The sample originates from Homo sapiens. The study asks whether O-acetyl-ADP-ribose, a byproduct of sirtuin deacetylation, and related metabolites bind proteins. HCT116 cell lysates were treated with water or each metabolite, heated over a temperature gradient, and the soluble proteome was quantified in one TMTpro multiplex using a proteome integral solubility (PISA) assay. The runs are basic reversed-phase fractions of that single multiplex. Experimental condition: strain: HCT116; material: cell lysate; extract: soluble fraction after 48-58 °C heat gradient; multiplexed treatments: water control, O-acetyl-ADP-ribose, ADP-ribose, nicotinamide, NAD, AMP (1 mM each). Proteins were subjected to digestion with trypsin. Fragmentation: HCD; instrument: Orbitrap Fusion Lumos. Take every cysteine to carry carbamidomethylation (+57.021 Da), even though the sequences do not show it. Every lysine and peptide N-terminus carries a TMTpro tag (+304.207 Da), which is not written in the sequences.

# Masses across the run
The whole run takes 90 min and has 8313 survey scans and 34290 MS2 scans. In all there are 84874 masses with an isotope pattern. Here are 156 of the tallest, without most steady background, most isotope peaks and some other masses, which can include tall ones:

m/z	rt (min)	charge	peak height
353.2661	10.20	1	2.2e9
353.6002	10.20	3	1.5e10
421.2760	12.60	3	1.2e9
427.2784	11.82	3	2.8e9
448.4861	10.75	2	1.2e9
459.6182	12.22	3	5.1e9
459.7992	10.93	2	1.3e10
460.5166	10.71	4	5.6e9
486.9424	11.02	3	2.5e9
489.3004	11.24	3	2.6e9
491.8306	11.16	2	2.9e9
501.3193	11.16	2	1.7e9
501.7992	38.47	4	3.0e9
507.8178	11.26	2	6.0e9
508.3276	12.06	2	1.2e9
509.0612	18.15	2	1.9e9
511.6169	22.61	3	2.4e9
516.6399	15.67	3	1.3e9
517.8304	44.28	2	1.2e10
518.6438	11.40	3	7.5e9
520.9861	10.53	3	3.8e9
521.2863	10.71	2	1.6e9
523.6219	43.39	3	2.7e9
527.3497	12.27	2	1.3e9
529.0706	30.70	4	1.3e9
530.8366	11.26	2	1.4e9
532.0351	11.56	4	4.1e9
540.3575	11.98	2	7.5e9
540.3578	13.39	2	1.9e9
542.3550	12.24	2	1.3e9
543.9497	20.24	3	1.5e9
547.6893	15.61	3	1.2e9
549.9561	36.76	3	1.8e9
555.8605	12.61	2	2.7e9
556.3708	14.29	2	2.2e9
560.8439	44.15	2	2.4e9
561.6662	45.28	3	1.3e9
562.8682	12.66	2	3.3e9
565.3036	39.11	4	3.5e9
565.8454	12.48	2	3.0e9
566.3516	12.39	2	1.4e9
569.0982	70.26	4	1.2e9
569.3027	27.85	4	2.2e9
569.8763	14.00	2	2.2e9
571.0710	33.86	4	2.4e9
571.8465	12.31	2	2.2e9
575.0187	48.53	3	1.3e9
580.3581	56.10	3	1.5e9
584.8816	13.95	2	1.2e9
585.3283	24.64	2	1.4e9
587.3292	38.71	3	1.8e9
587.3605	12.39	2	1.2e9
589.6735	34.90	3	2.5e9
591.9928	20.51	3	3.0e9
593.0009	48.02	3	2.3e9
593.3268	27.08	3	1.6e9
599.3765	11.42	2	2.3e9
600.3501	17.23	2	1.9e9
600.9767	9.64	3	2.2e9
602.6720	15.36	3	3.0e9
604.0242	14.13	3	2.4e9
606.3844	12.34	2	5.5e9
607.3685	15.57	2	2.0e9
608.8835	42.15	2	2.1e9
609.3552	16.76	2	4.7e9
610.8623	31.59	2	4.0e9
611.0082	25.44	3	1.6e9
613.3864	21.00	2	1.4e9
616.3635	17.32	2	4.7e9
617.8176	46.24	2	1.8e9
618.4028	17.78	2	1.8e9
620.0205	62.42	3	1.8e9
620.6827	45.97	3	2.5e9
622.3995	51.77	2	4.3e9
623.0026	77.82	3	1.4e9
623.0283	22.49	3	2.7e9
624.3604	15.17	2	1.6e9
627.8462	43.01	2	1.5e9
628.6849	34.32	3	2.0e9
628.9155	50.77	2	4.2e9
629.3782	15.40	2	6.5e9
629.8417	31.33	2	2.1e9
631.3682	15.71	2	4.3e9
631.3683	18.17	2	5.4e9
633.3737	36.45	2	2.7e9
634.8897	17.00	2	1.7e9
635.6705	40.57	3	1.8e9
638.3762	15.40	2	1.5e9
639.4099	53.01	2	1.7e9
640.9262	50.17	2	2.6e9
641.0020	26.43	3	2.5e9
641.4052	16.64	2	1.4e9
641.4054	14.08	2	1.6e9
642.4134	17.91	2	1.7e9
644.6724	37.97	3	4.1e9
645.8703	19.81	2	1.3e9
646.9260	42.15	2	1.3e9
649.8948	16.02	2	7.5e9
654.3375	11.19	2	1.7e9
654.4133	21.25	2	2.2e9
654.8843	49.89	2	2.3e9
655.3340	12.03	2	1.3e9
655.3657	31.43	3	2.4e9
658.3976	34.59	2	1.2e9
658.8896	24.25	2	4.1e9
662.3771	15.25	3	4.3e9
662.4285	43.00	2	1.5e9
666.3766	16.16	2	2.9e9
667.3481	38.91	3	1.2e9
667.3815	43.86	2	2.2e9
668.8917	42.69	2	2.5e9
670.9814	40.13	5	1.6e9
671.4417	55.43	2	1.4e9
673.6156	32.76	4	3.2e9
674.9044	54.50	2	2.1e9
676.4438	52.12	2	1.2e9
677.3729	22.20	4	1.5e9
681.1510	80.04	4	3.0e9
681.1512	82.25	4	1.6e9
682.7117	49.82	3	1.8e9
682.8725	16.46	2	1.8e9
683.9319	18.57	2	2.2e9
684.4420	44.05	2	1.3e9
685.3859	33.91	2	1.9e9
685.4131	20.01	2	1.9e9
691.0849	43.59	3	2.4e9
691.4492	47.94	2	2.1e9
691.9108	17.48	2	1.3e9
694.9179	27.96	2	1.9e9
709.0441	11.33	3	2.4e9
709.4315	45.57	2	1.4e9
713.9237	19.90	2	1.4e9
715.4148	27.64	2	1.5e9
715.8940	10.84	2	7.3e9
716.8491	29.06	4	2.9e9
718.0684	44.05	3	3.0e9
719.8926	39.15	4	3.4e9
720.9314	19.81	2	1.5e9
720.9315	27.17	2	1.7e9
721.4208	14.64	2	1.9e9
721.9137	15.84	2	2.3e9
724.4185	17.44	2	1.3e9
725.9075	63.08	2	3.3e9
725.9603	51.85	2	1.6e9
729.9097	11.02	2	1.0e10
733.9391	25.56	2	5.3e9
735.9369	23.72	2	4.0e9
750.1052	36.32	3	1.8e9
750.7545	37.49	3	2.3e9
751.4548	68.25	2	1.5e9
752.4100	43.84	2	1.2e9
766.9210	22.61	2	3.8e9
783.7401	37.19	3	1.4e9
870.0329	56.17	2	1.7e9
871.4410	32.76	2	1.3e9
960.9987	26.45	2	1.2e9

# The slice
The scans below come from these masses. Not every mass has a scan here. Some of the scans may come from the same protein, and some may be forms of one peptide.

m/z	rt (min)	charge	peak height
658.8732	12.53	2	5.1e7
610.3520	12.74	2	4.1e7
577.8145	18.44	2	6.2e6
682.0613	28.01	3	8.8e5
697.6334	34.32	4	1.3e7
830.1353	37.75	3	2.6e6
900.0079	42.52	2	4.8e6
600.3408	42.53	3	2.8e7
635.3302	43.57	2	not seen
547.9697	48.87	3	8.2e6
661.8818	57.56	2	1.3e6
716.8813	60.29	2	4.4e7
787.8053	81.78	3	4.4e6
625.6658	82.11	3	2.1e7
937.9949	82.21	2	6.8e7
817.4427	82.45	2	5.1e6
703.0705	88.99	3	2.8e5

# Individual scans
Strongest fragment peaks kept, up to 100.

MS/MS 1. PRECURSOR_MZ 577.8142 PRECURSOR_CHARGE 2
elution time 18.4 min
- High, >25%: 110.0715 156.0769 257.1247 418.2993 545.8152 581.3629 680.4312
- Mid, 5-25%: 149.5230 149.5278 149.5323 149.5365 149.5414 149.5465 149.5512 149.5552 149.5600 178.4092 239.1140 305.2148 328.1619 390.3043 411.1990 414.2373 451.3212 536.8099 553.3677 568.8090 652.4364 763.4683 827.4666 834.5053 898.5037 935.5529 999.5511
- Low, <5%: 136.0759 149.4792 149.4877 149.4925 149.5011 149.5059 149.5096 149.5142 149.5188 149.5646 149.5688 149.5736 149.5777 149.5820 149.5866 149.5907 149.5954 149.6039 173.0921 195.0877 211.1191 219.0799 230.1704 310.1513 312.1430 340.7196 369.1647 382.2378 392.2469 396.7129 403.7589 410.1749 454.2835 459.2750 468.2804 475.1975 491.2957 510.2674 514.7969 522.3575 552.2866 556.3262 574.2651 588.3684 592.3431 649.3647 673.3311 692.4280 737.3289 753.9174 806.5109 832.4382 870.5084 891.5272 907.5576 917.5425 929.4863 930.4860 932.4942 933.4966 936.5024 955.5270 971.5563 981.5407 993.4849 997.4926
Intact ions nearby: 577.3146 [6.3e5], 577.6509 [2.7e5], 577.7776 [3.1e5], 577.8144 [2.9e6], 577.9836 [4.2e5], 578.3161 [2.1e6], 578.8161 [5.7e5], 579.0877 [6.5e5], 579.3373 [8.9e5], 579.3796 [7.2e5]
Interpreted peaks:
| m/z | ion |
|---|---|
| 156.08 | y1 |
| 257.12 | y2 |
| 328.16 | y3 |
| 475.20 | y4 |
| 574.27 | y5 |
| 737.33 | y6 |
| 369.16 | y6(2+) |
| 418.30 | b1 |
| 581.36 | b2 |
| 680.43 | b3 |
| 827.47 | b4 |
| 898.50 | b5 |
| 999.55 | b6 |
| 239.11 | y2-H2O |
| 310.15 | y3-H2O |
| 411.20 | y4-CH4SO |
| 510.27 | y5-CH4SO |
| 673.33 | y6-CH4SO |
| 763.47 | b4-CH4SO |
| 834.51 | b5-CH4SO |
| 935.55 | b6-CH4SO |
| 981.54 | b6-H2O |
| 390.30 | a1 |
| 553.37 | a2 |
| 652.44 | a3 |
| 870.51 | a5 |
| 971.56 | a6 |
| 545.82 | parent-CH4SO(2+) |
| 568.81 | parent-H2O(2+) |
| 173.09 | int(AT) |
| 219.08 | int(M[Oxidation]A) |
| 410.17 | int(YVM[Oxidation]) |
| 110.07 | imm H |
| 136.08 | imm Y |
| 305.21 | tag ion |
Proposed sequence: IYVM[Oxidation]ATH
How sure: confident

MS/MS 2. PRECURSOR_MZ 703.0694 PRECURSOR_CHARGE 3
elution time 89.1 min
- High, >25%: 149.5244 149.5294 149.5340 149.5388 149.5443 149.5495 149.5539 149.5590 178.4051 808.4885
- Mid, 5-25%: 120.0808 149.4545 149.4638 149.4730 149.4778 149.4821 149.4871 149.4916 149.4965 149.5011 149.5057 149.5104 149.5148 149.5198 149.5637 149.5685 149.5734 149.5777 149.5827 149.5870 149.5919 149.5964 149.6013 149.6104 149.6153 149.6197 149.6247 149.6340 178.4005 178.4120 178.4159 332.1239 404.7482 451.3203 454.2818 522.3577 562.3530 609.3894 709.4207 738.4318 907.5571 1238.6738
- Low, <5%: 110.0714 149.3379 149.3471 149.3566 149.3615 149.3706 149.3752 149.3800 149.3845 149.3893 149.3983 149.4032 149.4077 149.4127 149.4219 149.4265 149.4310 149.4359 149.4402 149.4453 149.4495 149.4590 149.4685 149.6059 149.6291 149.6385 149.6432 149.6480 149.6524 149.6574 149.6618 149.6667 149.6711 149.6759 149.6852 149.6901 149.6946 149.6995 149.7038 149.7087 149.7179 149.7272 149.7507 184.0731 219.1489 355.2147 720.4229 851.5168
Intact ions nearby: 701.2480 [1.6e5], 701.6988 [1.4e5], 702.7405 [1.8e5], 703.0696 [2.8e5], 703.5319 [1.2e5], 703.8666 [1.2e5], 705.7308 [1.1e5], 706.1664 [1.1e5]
Interpreted peaks:
| m/z | ion |
|---|---|
| 451.32 | y1 |
| 522.36 | y2 |
| 609.39 | y3 |
| 738.43 | y4 |
| 851.52 | y5 |
| 562.35 | b3 |
| 709.42 | b4 |
| 808.49 | b5 |
| 907.56 | b6 |
| 720.42 | y4-H2O |
| 1238.67 | b9-H2O |
| 120.08 | imm F |
Proposed sequence: GSIFVVFDSIESAK
How sure: probable

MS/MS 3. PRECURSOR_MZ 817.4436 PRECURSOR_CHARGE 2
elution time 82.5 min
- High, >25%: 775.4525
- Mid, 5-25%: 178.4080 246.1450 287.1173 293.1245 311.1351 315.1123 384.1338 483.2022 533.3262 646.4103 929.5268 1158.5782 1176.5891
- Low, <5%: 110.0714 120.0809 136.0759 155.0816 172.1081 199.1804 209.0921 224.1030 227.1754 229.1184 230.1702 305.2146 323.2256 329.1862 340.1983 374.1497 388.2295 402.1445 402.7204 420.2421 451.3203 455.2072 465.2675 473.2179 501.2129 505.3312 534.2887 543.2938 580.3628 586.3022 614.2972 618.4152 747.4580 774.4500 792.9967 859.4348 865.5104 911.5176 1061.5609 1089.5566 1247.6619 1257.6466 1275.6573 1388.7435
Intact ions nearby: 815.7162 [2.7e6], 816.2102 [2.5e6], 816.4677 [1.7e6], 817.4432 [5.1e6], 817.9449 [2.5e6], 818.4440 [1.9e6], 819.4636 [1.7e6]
Interpreted peaks:
| m/z | ion |
|---|---|
| 246.15 | y2 |
| 859.43 | y8 |
| 420.24 | b1 |
| 533.33 | b2 |
| 646.41 | b3 |
| 775.45 | b4 |
| 929.53 | b6 |
| 1089.56 | b7 |
| 1176.59 | b8 |
| 1275.66 | b9 |
| 1388.74 | b10 |
| 229.12 | y2-NH3 |
| 911.52 | b6-H2O |
| 1158.58 | b8-H2O |
| 1257.65 | b9-H2O |
| 505.33 | a2 |
| 618.42 | a3 |
| 747.46 | a4 |
| 1061.56 | a7 |
| 1247.66 | a9 |
| 155.08 | int(PG) |
| 199.18 | int(LL-CO) |
| 227.18 | int(LL) |
| 315.11 | int(PGC) |
| 402.14 | int(PGCS) |
| 501.21 | int(PGCSV) |
| 614.30 | int(PGCSVL) |
| 305.21 | tag ion |
Proposed sequence: DLLEPGCSVLLN
How sure: confident

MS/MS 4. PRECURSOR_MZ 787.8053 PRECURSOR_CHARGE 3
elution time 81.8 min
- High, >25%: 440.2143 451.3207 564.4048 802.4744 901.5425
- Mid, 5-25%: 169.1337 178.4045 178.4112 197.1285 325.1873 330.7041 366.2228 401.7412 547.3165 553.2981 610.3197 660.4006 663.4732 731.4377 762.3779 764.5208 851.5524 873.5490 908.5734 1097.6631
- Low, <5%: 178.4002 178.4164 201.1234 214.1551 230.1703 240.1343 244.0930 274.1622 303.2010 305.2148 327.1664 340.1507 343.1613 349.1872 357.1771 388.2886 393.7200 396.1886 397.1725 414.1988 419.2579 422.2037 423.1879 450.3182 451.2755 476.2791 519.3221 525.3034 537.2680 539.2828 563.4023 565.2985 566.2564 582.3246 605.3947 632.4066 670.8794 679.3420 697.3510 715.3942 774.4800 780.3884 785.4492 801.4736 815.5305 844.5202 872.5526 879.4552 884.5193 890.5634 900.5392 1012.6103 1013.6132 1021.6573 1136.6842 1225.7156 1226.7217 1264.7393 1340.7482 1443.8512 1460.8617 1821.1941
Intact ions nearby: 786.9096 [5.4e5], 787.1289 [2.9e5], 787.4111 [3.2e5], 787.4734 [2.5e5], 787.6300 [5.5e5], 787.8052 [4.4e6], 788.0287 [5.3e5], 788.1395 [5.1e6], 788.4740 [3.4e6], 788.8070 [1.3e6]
Interpreted peaks:
| m/z | ion |
|---|---|
| 451.32 | y1 |
| 564.40 | y2 |
| 663.47 | y3 |
| 764.52 | y4 |
| 851.55 | y5 |
| 908.57 | y6 |
| 1021.66 | y7 |
| 1136.68 | y8 |
| 1264.74 | y9 |
| 1460.86 | y11 |
| 419.26 | b1 |
| 476.28 | b2 |
| 547.32 | b3 |
| 660.40 | b4 |
| 731.44 | b5 |
| 802.47 | b6 |
| 901.54 | b7 |
| 1097.66 | b9 |
| 1225.72 | b10 |
| 1340.75 | b11 |
| 890.56 | y6-H2O |
| 1443.85 | y11-NH3 |
| 785.45 | b6-NH3 |
| 884.52 | b7-NH3 |
| 519.32 | a3 |
| 632.41 | a4 |
| 774.48 | a6 |
| 873.55 | a7 |
| 169.13 | int(VP-CO) |
| 197.13 | int(VP) |
| 201.12 | int(TV) |
| 244.09 | int(QD) |
| 325.19 | int(PVQ) |
| 343.16 | int(VQD) |
| 357.18 | int(QDL) |
| 414.20 | int(QDLG) |
| 440.21 | int(PVQD) |
| 553.30 | int(PVQDL) |
| 610.32 | int(PVQDLG) |
| 305.21 | tag ion |
| 1226.72 | b10+i |
Proposed sequence: NGALAAVPVQDLGSTVIK
How sure: confident

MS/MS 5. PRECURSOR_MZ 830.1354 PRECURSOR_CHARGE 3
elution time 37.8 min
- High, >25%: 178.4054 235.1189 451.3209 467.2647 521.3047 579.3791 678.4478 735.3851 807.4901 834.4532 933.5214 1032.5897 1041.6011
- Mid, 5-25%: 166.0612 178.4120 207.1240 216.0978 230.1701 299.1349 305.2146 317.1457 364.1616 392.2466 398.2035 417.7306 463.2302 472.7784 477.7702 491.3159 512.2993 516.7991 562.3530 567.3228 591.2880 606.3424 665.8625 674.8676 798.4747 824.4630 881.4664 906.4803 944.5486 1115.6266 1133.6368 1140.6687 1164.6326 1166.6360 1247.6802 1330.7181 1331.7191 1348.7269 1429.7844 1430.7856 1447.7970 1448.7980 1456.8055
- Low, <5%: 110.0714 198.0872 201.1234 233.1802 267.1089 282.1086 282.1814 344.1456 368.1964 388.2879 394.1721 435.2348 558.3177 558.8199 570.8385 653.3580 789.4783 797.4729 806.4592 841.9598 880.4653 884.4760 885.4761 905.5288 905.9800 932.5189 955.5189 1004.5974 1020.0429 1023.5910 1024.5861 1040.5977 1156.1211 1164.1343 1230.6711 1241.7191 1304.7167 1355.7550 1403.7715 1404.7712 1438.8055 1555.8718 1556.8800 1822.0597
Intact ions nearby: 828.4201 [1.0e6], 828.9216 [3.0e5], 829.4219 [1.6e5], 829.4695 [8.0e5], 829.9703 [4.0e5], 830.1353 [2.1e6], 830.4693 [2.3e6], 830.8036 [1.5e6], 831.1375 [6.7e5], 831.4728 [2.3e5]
Interpreted peaks:
| m/z | ion |
|---|---|
| 451.32 | y1 |
| 579.38 | y2 |
| 678.45 | y3 |
| 807.49 | y4 |
| 944.55 | y5 |
| 472.78 | y5(2+) |
| 1041.60 | y6 |
| 521.30 | y6(2+) |
| 1140.67 | y7 |
| 570.84 | y7(2+) |
| 1241.72 | y8 |
| 1355.76 | y9 |
| 1456.81 | y10 |
| 1555.87 | y11 |
| 392.25 | b1 |
| 491.32 | b2 |
| 606.34 | b3 |
| 735.39 | b4 |
| 834.45 | b5 |
| 933.52 | b6 |
| 1032.59 | b7 |
| 1133.64 | b8 |
| 1247.68 | b9 |
| 1348.73 | b10 |
| 1447.80 | b11 |
| 905.98 | b14(2+) |
| 955.52 | b15(2+) |
| 562.35 | y2-NH3 |
| 789.48 | y4-H2O |
| 1023.59 | y6-H2O |
| 512.30 | y6-H2O(2+) |
| 1438.81 | y10-H2O |
| 1115.63 | b8-H2O |
| 1330.72 | b10-H2O |
| 1429.78 | b11-H2O |
| 806.46 | a5 |
| 905.53 | a6 |
| 1004.60 | a7 |
| 824.46 | parent-NH3(3+) |
| 198.09 | int(TN-H2O) |
| 201.12 | int(VT) |
| 207.12 | int(PH-CO) |
| 216.10 | int(TN) |
| 235.12 | int(PH) |
| 267.11 | int(HE) |
| 299.13 | int(TNT-H2O) |
| 317.15 | int(TNT) |
| 344.15 | int(VDE) |
| 364.16 | int(PHE) |
| 435.23 | int(TVPH) |
| 463.23 | int(VPHE) |
| 591.29 | int(PHEVQ) |
| 110.07 | imm H |
| 305.21 | tag ion |
| 906.48 | b14(2+)+i |
| 1331.72 | b10-H2O+i |
| 1430.79 | b11-H2O+i |
| 1448.80 | b11+i |
| 1556.88 | y11+i |
Proposed sequence: SVDEVVVTNTVPHEVQK
How sure: confident

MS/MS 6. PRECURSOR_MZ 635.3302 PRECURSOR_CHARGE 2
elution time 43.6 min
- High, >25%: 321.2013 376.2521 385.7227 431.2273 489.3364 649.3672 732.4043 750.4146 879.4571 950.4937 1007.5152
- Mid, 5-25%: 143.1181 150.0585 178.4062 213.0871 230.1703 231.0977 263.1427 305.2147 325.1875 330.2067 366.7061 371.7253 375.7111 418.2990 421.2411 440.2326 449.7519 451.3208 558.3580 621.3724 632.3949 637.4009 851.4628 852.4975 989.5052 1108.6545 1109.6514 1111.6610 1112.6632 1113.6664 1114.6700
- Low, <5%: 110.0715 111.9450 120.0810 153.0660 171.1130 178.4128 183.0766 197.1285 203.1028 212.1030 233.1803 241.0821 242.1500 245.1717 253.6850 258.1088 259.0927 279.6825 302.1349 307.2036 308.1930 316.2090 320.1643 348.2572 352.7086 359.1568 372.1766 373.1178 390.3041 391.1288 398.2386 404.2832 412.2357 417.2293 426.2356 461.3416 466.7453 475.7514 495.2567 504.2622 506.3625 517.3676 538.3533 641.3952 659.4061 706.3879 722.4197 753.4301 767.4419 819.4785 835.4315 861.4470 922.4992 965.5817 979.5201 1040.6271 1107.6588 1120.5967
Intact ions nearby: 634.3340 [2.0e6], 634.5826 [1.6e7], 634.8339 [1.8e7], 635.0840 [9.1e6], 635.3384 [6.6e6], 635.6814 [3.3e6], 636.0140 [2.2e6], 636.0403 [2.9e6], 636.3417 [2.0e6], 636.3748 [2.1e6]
Interpreted peaks:
| m/z | ion |
|---|---|
| 150.06 | y1 |
| 263.14 | y2 |
| 320.16 | y3 |
| 376.25 | b1 |
| 489.34 | b2 |
| 649.37 | b3 |
| 750.41 | b4 |
| 879.46 | b5 |
| 950.49 | b6 |
| 1007.52 | b7 |
| 1120.60 | b8 |
| 732.40 | b4-H2O |
| 861.45 | b5-H2O |
| 989.51 | b7-H2O |
| 348.26 | a1 |
| 461.34 | a2 |
| 621.37 | a3 |
| 722.42 | a4 |
| 851.46 | a5 |
| 922.50 | a6 |
| 979.52 | a7 |
| 143.12 | int(GL-CO) |
| 171.11 | int(GL) |
| 203.10 | int(TE-CO) |
| 213.09 | int(TE-H2O) |
| 231.10 | int(TE) |
| 242.15 | int(AGL) |
| 258.11 | int(EAG) |
| 302.13 | int(TEA) |
| 359.16 | int(TEAG) |
| 373.12 | int(CTE-H2O) |
| 391.13 | int(CTE) |
| 305.21 | tag ion |
Proposed sequence: AICTEAGLM
How sure: confident

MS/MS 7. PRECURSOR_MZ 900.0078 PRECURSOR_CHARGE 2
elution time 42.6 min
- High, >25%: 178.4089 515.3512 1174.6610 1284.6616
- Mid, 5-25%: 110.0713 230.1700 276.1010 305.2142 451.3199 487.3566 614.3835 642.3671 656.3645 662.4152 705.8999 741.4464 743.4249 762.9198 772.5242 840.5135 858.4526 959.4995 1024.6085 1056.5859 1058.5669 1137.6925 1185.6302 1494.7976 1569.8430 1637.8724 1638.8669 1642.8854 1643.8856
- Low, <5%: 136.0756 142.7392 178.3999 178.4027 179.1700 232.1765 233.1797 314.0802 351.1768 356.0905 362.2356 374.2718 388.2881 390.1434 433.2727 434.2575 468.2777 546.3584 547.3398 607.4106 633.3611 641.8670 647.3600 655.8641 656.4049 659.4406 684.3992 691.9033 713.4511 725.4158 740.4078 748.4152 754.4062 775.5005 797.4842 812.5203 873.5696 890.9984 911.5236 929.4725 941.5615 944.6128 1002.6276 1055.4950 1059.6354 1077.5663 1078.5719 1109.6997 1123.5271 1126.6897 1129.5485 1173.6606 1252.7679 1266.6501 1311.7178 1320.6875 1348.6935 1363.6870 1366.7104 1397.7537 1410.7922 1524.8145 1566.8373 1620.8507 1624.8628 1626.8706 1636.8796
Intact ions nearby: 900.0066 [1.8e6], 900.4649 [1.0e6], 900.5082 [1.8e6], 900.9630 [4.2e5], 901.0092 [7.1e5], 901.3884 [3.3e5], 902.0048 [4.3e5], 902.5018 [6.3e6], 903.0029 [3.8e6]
Interpreted peaks:
| m/z | ion |
|---|---|
| 451.32 | y1 |
| 614.38 | y2 |
| 743.42 | y3 |
| 858.45 | y4 |
| 959.50 | y5 |
| 1058.57 | y6 |
| 1284.66 | y8 |
| 1397.75 | y9 |
| 515.35 | b2 |
| 741.45 | b4 |
| 840.51 | b5 |
| 941.56 | b6 |
| 1056.59 | b7 |
| 1185.63 | b8 |
| 1348.69 | b9 |
| 725.42 | y3-H2O |
| 1266.65 | y8-H2O |
| 374.27 | a1 |
| 487.36 | a2 |
| 713.45 | a4 |
| 812.52 | a5 |
| 891.00 | parent-H2O(2+) |
| 136.08 | imm Y |
| 305.21 | tag ion |
Proposed sequence: PLPEVTDEYK
How sure: confident

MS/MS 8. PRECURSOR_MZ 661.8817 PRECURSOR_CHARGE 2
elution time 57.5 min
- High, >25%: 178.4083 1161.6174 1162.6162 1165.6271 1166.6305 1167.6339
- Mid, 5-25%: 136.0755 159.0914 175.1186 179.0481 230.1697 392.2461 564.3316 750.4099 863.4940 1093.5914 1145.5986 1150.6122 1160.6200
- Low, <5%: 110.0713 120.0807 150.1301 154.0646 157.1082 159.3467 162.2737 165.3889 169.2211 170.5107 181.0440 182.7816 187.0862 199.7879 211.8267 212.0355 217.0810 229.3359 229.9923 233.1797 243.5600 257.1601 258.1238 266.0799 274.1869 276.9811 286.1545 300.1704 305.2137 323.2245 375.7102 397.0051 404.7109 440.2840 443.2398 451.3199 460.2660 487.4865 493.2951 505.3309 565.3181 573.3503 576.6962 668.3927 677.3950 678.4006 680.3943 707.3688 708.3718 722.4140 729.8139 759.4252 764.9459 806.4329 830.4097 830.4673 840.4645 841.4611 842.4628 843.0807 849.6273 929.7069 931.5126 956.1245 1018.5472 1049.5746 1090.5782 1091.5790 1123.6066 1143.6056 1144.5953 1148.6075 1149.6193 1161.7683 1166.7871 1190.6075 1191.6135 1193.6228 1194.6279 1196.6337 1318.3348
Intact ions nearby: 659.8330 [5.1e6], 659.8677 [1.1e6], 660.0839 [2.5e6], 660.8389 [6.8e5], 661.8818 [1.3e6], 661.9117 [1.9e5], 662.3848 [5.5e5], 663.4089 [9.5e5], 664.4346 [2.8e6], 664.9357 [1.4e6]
Interpreted peaks:
| m/z | ion |
|---|---|
| 175.12 | y1 |
| 274.19 | y2 |
| 460.27 | y3 |
| 573.35 | y4 |
| 759.43 | y5 |
| 830.47 | y6 |
| 931.51 | y7 |
| 392.25 | b1 |
| 493.30 | b2 |
| 564.33 | b3 |
| 750.41 | b4 |
| 863.49 | b5 |
| 1049.57 | b6 |
| 157.11 | y1-H2O |
| 257.16 | y2-NH3 |
| 443.24 | y3-NH3 |
| 722.41 | a4 |
| 159.09 | imm W |
| 305.21 | tag ion |
Proposed sequence: STAWLWVR
How sure: confident

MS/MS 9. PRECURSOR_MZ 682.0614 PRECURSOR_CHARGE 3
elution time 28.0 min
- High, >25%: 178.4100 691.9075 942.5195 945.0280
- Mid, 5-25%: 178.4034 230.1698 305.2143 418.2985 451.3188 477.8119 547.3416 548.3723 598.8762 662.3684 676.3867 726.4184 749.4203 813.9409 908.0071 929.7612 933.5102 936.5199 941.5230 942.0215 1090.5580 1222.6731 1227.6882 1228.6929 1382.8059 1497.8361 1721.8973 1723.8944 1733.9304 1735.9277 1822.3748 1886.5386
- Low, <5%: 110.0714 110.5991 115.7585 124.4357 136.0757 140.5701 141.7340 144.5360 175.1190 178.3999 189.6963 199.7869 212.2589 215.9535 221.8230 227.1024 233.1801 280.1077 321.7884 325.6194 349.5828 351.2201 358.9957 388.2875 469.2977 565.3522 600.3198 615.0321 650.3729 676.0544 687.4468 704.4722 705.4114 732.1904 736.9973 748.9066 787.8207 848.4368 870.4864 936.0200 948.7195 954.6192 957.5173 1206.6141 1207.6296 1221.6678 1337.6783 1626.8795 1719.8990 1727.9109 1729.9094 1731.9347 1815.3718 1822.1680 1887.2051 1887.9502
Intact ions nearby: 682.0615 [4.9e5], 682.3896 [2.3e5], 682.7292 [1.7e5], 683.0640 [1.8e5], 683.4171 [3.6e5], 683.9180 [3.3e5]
Interpreted peaks:
| m/z | ion |
|---|---|
| 451.32 | y1 |
| 548.37 | y2 |
| 704.47 | y3 |
| 954.62 | y5 |
| 477.81 | y5(2+) |
| 598.88 | y7(2+) |
| 1382.81 | y9 |
| 691.91 | y9(2+) |
| 1497.84 | y10 |
| 749.42 | y10(2+) |
| 1626.88 | y11 |
| 813.94 | y11(2+) |
| 418.30 | b1 |
| 547.34 | b2 |
| 662.37 | b3 |
| 848.44 | b5 |
| 1090.56 | b7 |
| 748.91 | b10(2+) |
| 687.45 | y3-NH3 |
| 469.30 | y5-NH3(2+) |
| 676.05 | parent-H2O(3+) |
| 676.39 | parent-NH3(3+) |
| 110.07 | imm H |
| 305.21 | tag ion |
Proposed sequence: LEN[Deamidated]GELEHIRPK
How sure: confident

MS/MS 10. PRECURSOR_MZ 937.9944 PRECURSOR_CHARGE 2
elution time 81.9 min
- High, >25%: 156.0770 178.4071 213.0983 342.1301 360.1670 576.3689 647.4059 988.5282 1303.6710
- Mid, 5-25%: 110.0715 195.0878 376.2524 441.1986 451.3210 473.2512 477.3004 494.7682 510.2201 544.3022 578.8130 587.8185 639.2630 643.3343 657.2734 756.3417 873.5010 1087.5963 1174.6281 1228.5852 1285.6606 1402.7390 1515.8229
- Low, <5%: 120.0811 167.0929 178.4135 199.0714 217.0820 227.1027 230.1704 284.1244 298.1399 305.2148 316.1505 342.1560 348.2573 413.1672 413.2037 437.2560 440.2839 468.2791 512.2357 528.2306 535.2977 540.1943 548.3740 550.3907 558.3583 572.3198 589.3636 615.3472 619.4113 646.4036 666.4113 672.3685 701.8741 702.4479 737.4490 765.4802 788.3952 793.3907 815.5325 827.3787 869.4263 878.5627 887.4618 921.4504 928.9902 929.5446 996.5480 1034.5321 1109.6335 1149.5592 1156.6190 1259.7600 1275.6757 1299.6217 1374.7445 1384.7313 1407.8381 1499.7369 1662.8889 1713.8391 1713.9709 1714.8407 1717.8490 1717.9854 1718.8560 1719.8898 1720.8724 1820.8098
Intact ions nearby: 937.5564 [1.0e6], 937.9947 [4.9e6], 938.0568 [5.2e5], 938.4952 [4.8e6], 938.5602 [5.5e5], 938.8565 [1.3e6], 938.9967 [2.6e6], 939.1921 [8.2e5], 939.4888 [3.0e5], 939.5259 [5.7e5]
Interpreted peaks:
| m/z | ion |
|---|---|
| 156.08 | y1 |
| 213.10 | y2 |
| 360.17 | y3 |
| 473.25 | y4 |
| 572.32 | y5 |
| 788.40 | y7 |
| 887.46 | y8 |
| 1228.59 | y11 |
| 1299.62 | y12 |
| 1499.74 | y14 |
| 376.25 | b1 |
| 477.30 | b2 |
| 576.37 | b3 |
| 647.41 | b4 |
| 873.50 | b6 |
| 988.53 | b7 |
| 1087.60 | b8 |
| 1174.63 | b9 |
| 1303.67 | b10 |
| 1402.74 | b11 |
| 1515.82 | b12 |
| 1662.89 | b13 |
| 195.09 | y2-H2O |
| 342.16 | y3-H2O |
| 558.36 | b3-H2O |
| 1156.62 | b9-H2O |
| 1285.66 | b10-H2O |
| 1384.73 | b11-H2O |
| 348.26 | a1 |
| 548.37 | a3 |
| 619.41 | a4 |
| 1275.68 | a10 |
| 1374.74 | a11 |
| 928.99 | parent-H2O(2+) |
| 199.07 | int(SE-H2O) |
| 217.08 | int(SE) |
| 227.10 | int(PE) |
| 298.14 | int(APE) |
| 316.15 | int(VSE) |
| 342.13 | int(PED) |
| 413.17 | int(APED) |
| 441.20 | int(PEDV) |
| 528.23 | int(PEDVS) |
| 657.27 | int(PEDVSE) |
| 110.07 | imm H |
| 120.08 | imm F |
| 305.21 | tag ion |
Proposed sequence: ATVAPEDVSEVIFGH
How sure: confident

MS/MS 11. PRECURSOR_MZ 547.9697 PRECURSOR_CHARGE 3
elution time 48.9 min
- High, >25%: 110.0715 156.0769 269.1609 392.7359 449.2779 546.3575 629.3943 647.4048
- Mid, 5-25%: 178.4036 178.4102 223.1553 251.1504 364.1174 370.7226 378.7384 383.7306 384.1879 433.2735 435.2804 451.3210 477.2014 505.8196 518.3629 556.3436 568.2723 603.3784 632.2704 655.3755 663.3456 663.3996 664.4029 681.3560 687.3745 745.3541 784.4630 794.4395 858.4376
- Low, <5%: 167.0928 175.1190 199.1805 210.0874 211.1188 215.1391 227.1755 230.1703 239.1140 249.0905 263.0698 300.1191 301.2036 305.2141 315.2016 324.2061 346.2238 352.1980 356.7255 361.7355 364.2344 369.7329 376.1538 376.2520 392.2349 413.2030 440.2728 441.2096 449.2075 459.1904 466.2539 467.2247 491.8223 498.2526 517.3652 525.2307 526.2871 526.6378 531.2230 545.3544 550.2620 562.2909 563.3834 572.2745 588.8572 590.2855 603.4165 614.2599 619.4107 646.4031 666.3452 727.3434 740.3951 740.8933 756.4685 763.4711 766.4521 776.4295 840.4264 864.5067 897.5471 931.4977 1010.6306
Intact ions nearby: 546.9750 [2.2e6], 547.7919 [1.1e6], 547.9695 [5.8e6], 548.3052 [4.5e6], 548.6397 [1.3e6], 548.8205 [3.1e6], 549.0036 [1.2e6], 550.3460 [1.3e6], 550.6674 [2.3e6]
Interpreted peaks:
| m/z | ion |
|---|---|
| 156.08 | y1 |
| 269.16 | y2 |
| 384.19 | y3 |
| 531.22 | y4 |
| 632.27 | y5 |
| 745.35 | y6 |
| 858.44 | y7 |
| 498.25 | y8(2+) |
| 376.25 | b1 |
| 433.27 | b2 |
| 546.36 | b3 |
| 647.40 | b4 |
| 784.46 | b5 |
| 392.74 | b5(2+) |
| 897.55 | b6 |
| 449.28 | b6(2+) |
| 1010.63 | b7 |
| 505.82 | b7(2+) |
| 556.34 | b8(2+) |
| 687.37 | b10(2+) |
| 251.15 | y2-H2O |
| 467.22 | y4-CH4SO |
| 568.27 | y5-CH4SO |
| 614.26 | y5-H2O |
| 681.36 | y6-CH4SO |
| 727.34 | y6-H2O |
| 794.44 | y7-CH4SO |
| 840.43 | y7-H2O |
| 931.50 | y8-CH4SO |
| 466.25 | y8-CH4SO(2+) |
| 629.39 | b4-H2O |
| 766.45 | b5-H2O |
| 383.73 | b5-H2O(2+) |
| 440.27 | b6-H2O(2+) |
| 518.36 | a3 |
| 619.41 | a4 |
| 756.47 | a5 |
| 526.64 | parent-CH4SO(3+) |
| 199.18 | int(II-CO) |
| 211.12 | int(TH-CO) |
| 215.14 | int(LT) |
| 227.18 | int(II) |
| 239.11 | int(TH) |
| 249.09 | int(TM[Oxidation]) |
| 263.07 | int(M[Oxidation]D) |
| 352.20 | int(LTH) |
| 364.12 | int(TM[Oxidation]D) |
| 364.23 | int(HII) |
| 376.15 | int(M[Oxidation]DL) |
| 477.20 | int(ITM[Oxidation]D) |
| 110.07 | imm H |
| 305.21 | tag ion |
Proposed sequence: AGLTHIITM[Oxidation]DLH
How sure: possible
Could also be: AGLTHLITM[Oxidation]DLH [possible]
Leucine and isoleucine cannot be told apart here.

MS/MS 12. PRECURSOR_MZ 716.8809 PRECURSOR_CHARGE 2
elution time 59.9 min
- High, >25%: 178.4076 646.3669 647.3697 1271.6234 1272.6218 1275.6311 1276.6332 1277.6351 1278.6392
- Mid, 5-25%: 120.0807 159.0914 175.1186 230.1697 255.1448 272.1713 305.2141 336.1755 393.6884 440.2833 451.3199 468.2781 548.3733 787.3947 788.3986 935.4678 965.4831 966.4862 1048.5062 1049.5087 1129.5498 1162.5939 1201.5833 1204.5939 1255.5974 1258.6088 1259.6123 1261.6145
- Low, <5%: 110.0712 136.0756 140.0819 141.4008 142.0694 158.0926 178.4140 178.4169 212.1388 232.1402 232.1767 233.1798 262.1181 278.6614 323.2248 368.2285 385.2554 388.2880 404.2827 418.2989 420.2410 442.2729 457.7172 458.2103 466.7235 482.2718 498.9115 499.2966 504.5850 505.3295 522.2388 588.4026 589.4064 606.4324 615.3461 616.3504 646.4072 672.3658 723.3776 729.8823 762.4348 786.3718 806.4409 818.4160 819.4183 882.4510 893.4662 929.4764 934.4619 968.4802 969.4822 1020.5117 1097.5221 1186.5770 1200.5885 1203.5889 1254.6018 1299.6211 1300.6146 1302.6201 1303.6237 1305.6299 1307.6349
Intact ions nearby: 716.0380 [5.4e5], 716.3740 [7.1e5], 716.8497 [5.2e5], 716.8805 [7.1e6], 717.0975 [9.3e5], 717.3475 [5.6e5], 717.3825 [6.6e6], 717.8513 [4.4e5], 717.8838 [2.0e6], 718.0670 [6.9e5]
Interpreted peaks:
| m/z | ion |
|---|---|
| 175.12 | y1 |
| 272.17 | y2 |
| 385.26 | y3 |
| 499.30 | y4 |
| 646.37 | y5 |
| 818.42 | y7 |
| 965.48 | y8 |
| 468.28 | b1 |
| 615.35 | b2 |
| 672.37 | b3 |
| 787.39 | b4 |
| 934.46 | b5 |
| 1048.51 | b6 |
| 158.09 | y1-NH3 |
| 255.14 | y2-NH3 |
| 368.23 | y3-NH3 |
| 482.27 | y4-NH3 |
| 440.28 | a1 |
| 1020.51 | a6 |
| 120.08 | imm F |
| 136.08 | imm Y |
| 305.21 | tag ion |
| 819.42 | y7+i |
Proposed sequence: YFGDFNLPR
How sure: confident

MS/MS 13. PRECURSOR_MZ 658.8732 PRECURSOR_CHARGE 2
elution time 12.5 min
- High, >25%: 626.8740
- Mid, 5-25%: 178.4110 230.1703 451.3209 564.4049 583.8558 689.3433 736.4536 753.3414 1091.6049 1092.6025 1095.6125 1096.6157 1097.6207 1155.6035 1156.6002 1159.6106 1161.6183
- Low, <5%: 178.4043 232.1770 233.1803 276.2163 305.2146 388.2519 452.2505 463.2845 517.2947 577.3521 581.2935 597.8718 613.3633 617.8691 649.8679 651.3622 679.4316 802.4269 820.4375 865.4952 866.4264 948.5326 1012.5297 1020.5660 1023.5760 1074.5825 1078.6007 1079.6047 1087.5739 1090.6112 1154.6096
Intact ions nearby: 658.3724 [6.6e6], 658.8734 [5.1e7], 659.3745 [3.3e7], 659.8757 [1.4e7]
Interpreted peaks: nothing assigned
Proposed sequence: not identified

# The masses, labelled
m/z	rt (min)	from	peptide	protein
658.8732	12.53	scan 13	no label	-
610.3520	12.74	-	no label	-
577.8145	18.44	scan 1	IYVM[Oxidation]ATH	PRPSAP1
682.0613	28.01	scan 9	LEN[Deamidated]GELEHIRPK	PAFAH1B3
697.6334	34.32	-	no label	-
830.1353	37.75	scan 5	SVDEVVVTNTVPHEVQK	PRPSAP1
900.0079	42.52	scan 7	PLPEVTDEYK	SSB
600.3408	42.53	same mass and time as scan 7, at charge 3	PLPEVTDEYK	SSB
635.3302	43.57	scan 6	AICTEAGLM	PSMC1
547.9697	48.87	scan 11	AGLTHIITM[Oxidation]DLH (I or L uncertain)	PRPSAP1 (or a close relative)
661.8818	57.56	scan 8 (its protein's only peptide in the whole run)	STAWLWVR	FOCAD (rests on one peptide)
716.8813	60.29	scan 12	YFGDFNLPR	SSB
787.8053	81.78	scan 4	NGALAAVPVQDLGSTVIK	ACAT2
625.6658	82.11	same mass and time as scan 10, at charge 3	ATVAPEDVSEVIFGH	ACAT2
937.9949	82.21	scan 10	ATVAPEDVSEVIFGH	ACAT2
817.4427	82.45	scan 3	DLLEPGCSVLLN	PSMC1
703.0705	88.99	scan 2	GSIFVVFDSIESAK	SSB

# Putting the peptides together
- Scans 1, 5 and 11: 3 peptides of Phosphoribosyl pyrophosphate synthase-associated protein 1 (PRPSAP1, Q14558). These scans cover residues 125-136, 280-286 and 301-317 of its 356 residues. 1 of the peptides could also come from a close relative.
- Scans 2, 7 and 12: 3 peptides of Lupus La protein (SSB, P05455). These scans cover residues 24-32, 96-105 and 152-165 of its 408 residues.
- Scans 3 and 6: 2 peptides of 26S proteasome regulatory subunit 4 (PSMC1, P62191). These scans cover residues 142-153 and 397-405 of its 440 residues.
- Scans 4 and 10: 2 peptides of Acetyl-CoA acetyltransferase, cytosolic (ACAT2, Q9BWD1). These scans cover residues 22-39 and 45-59 of its 397 residues.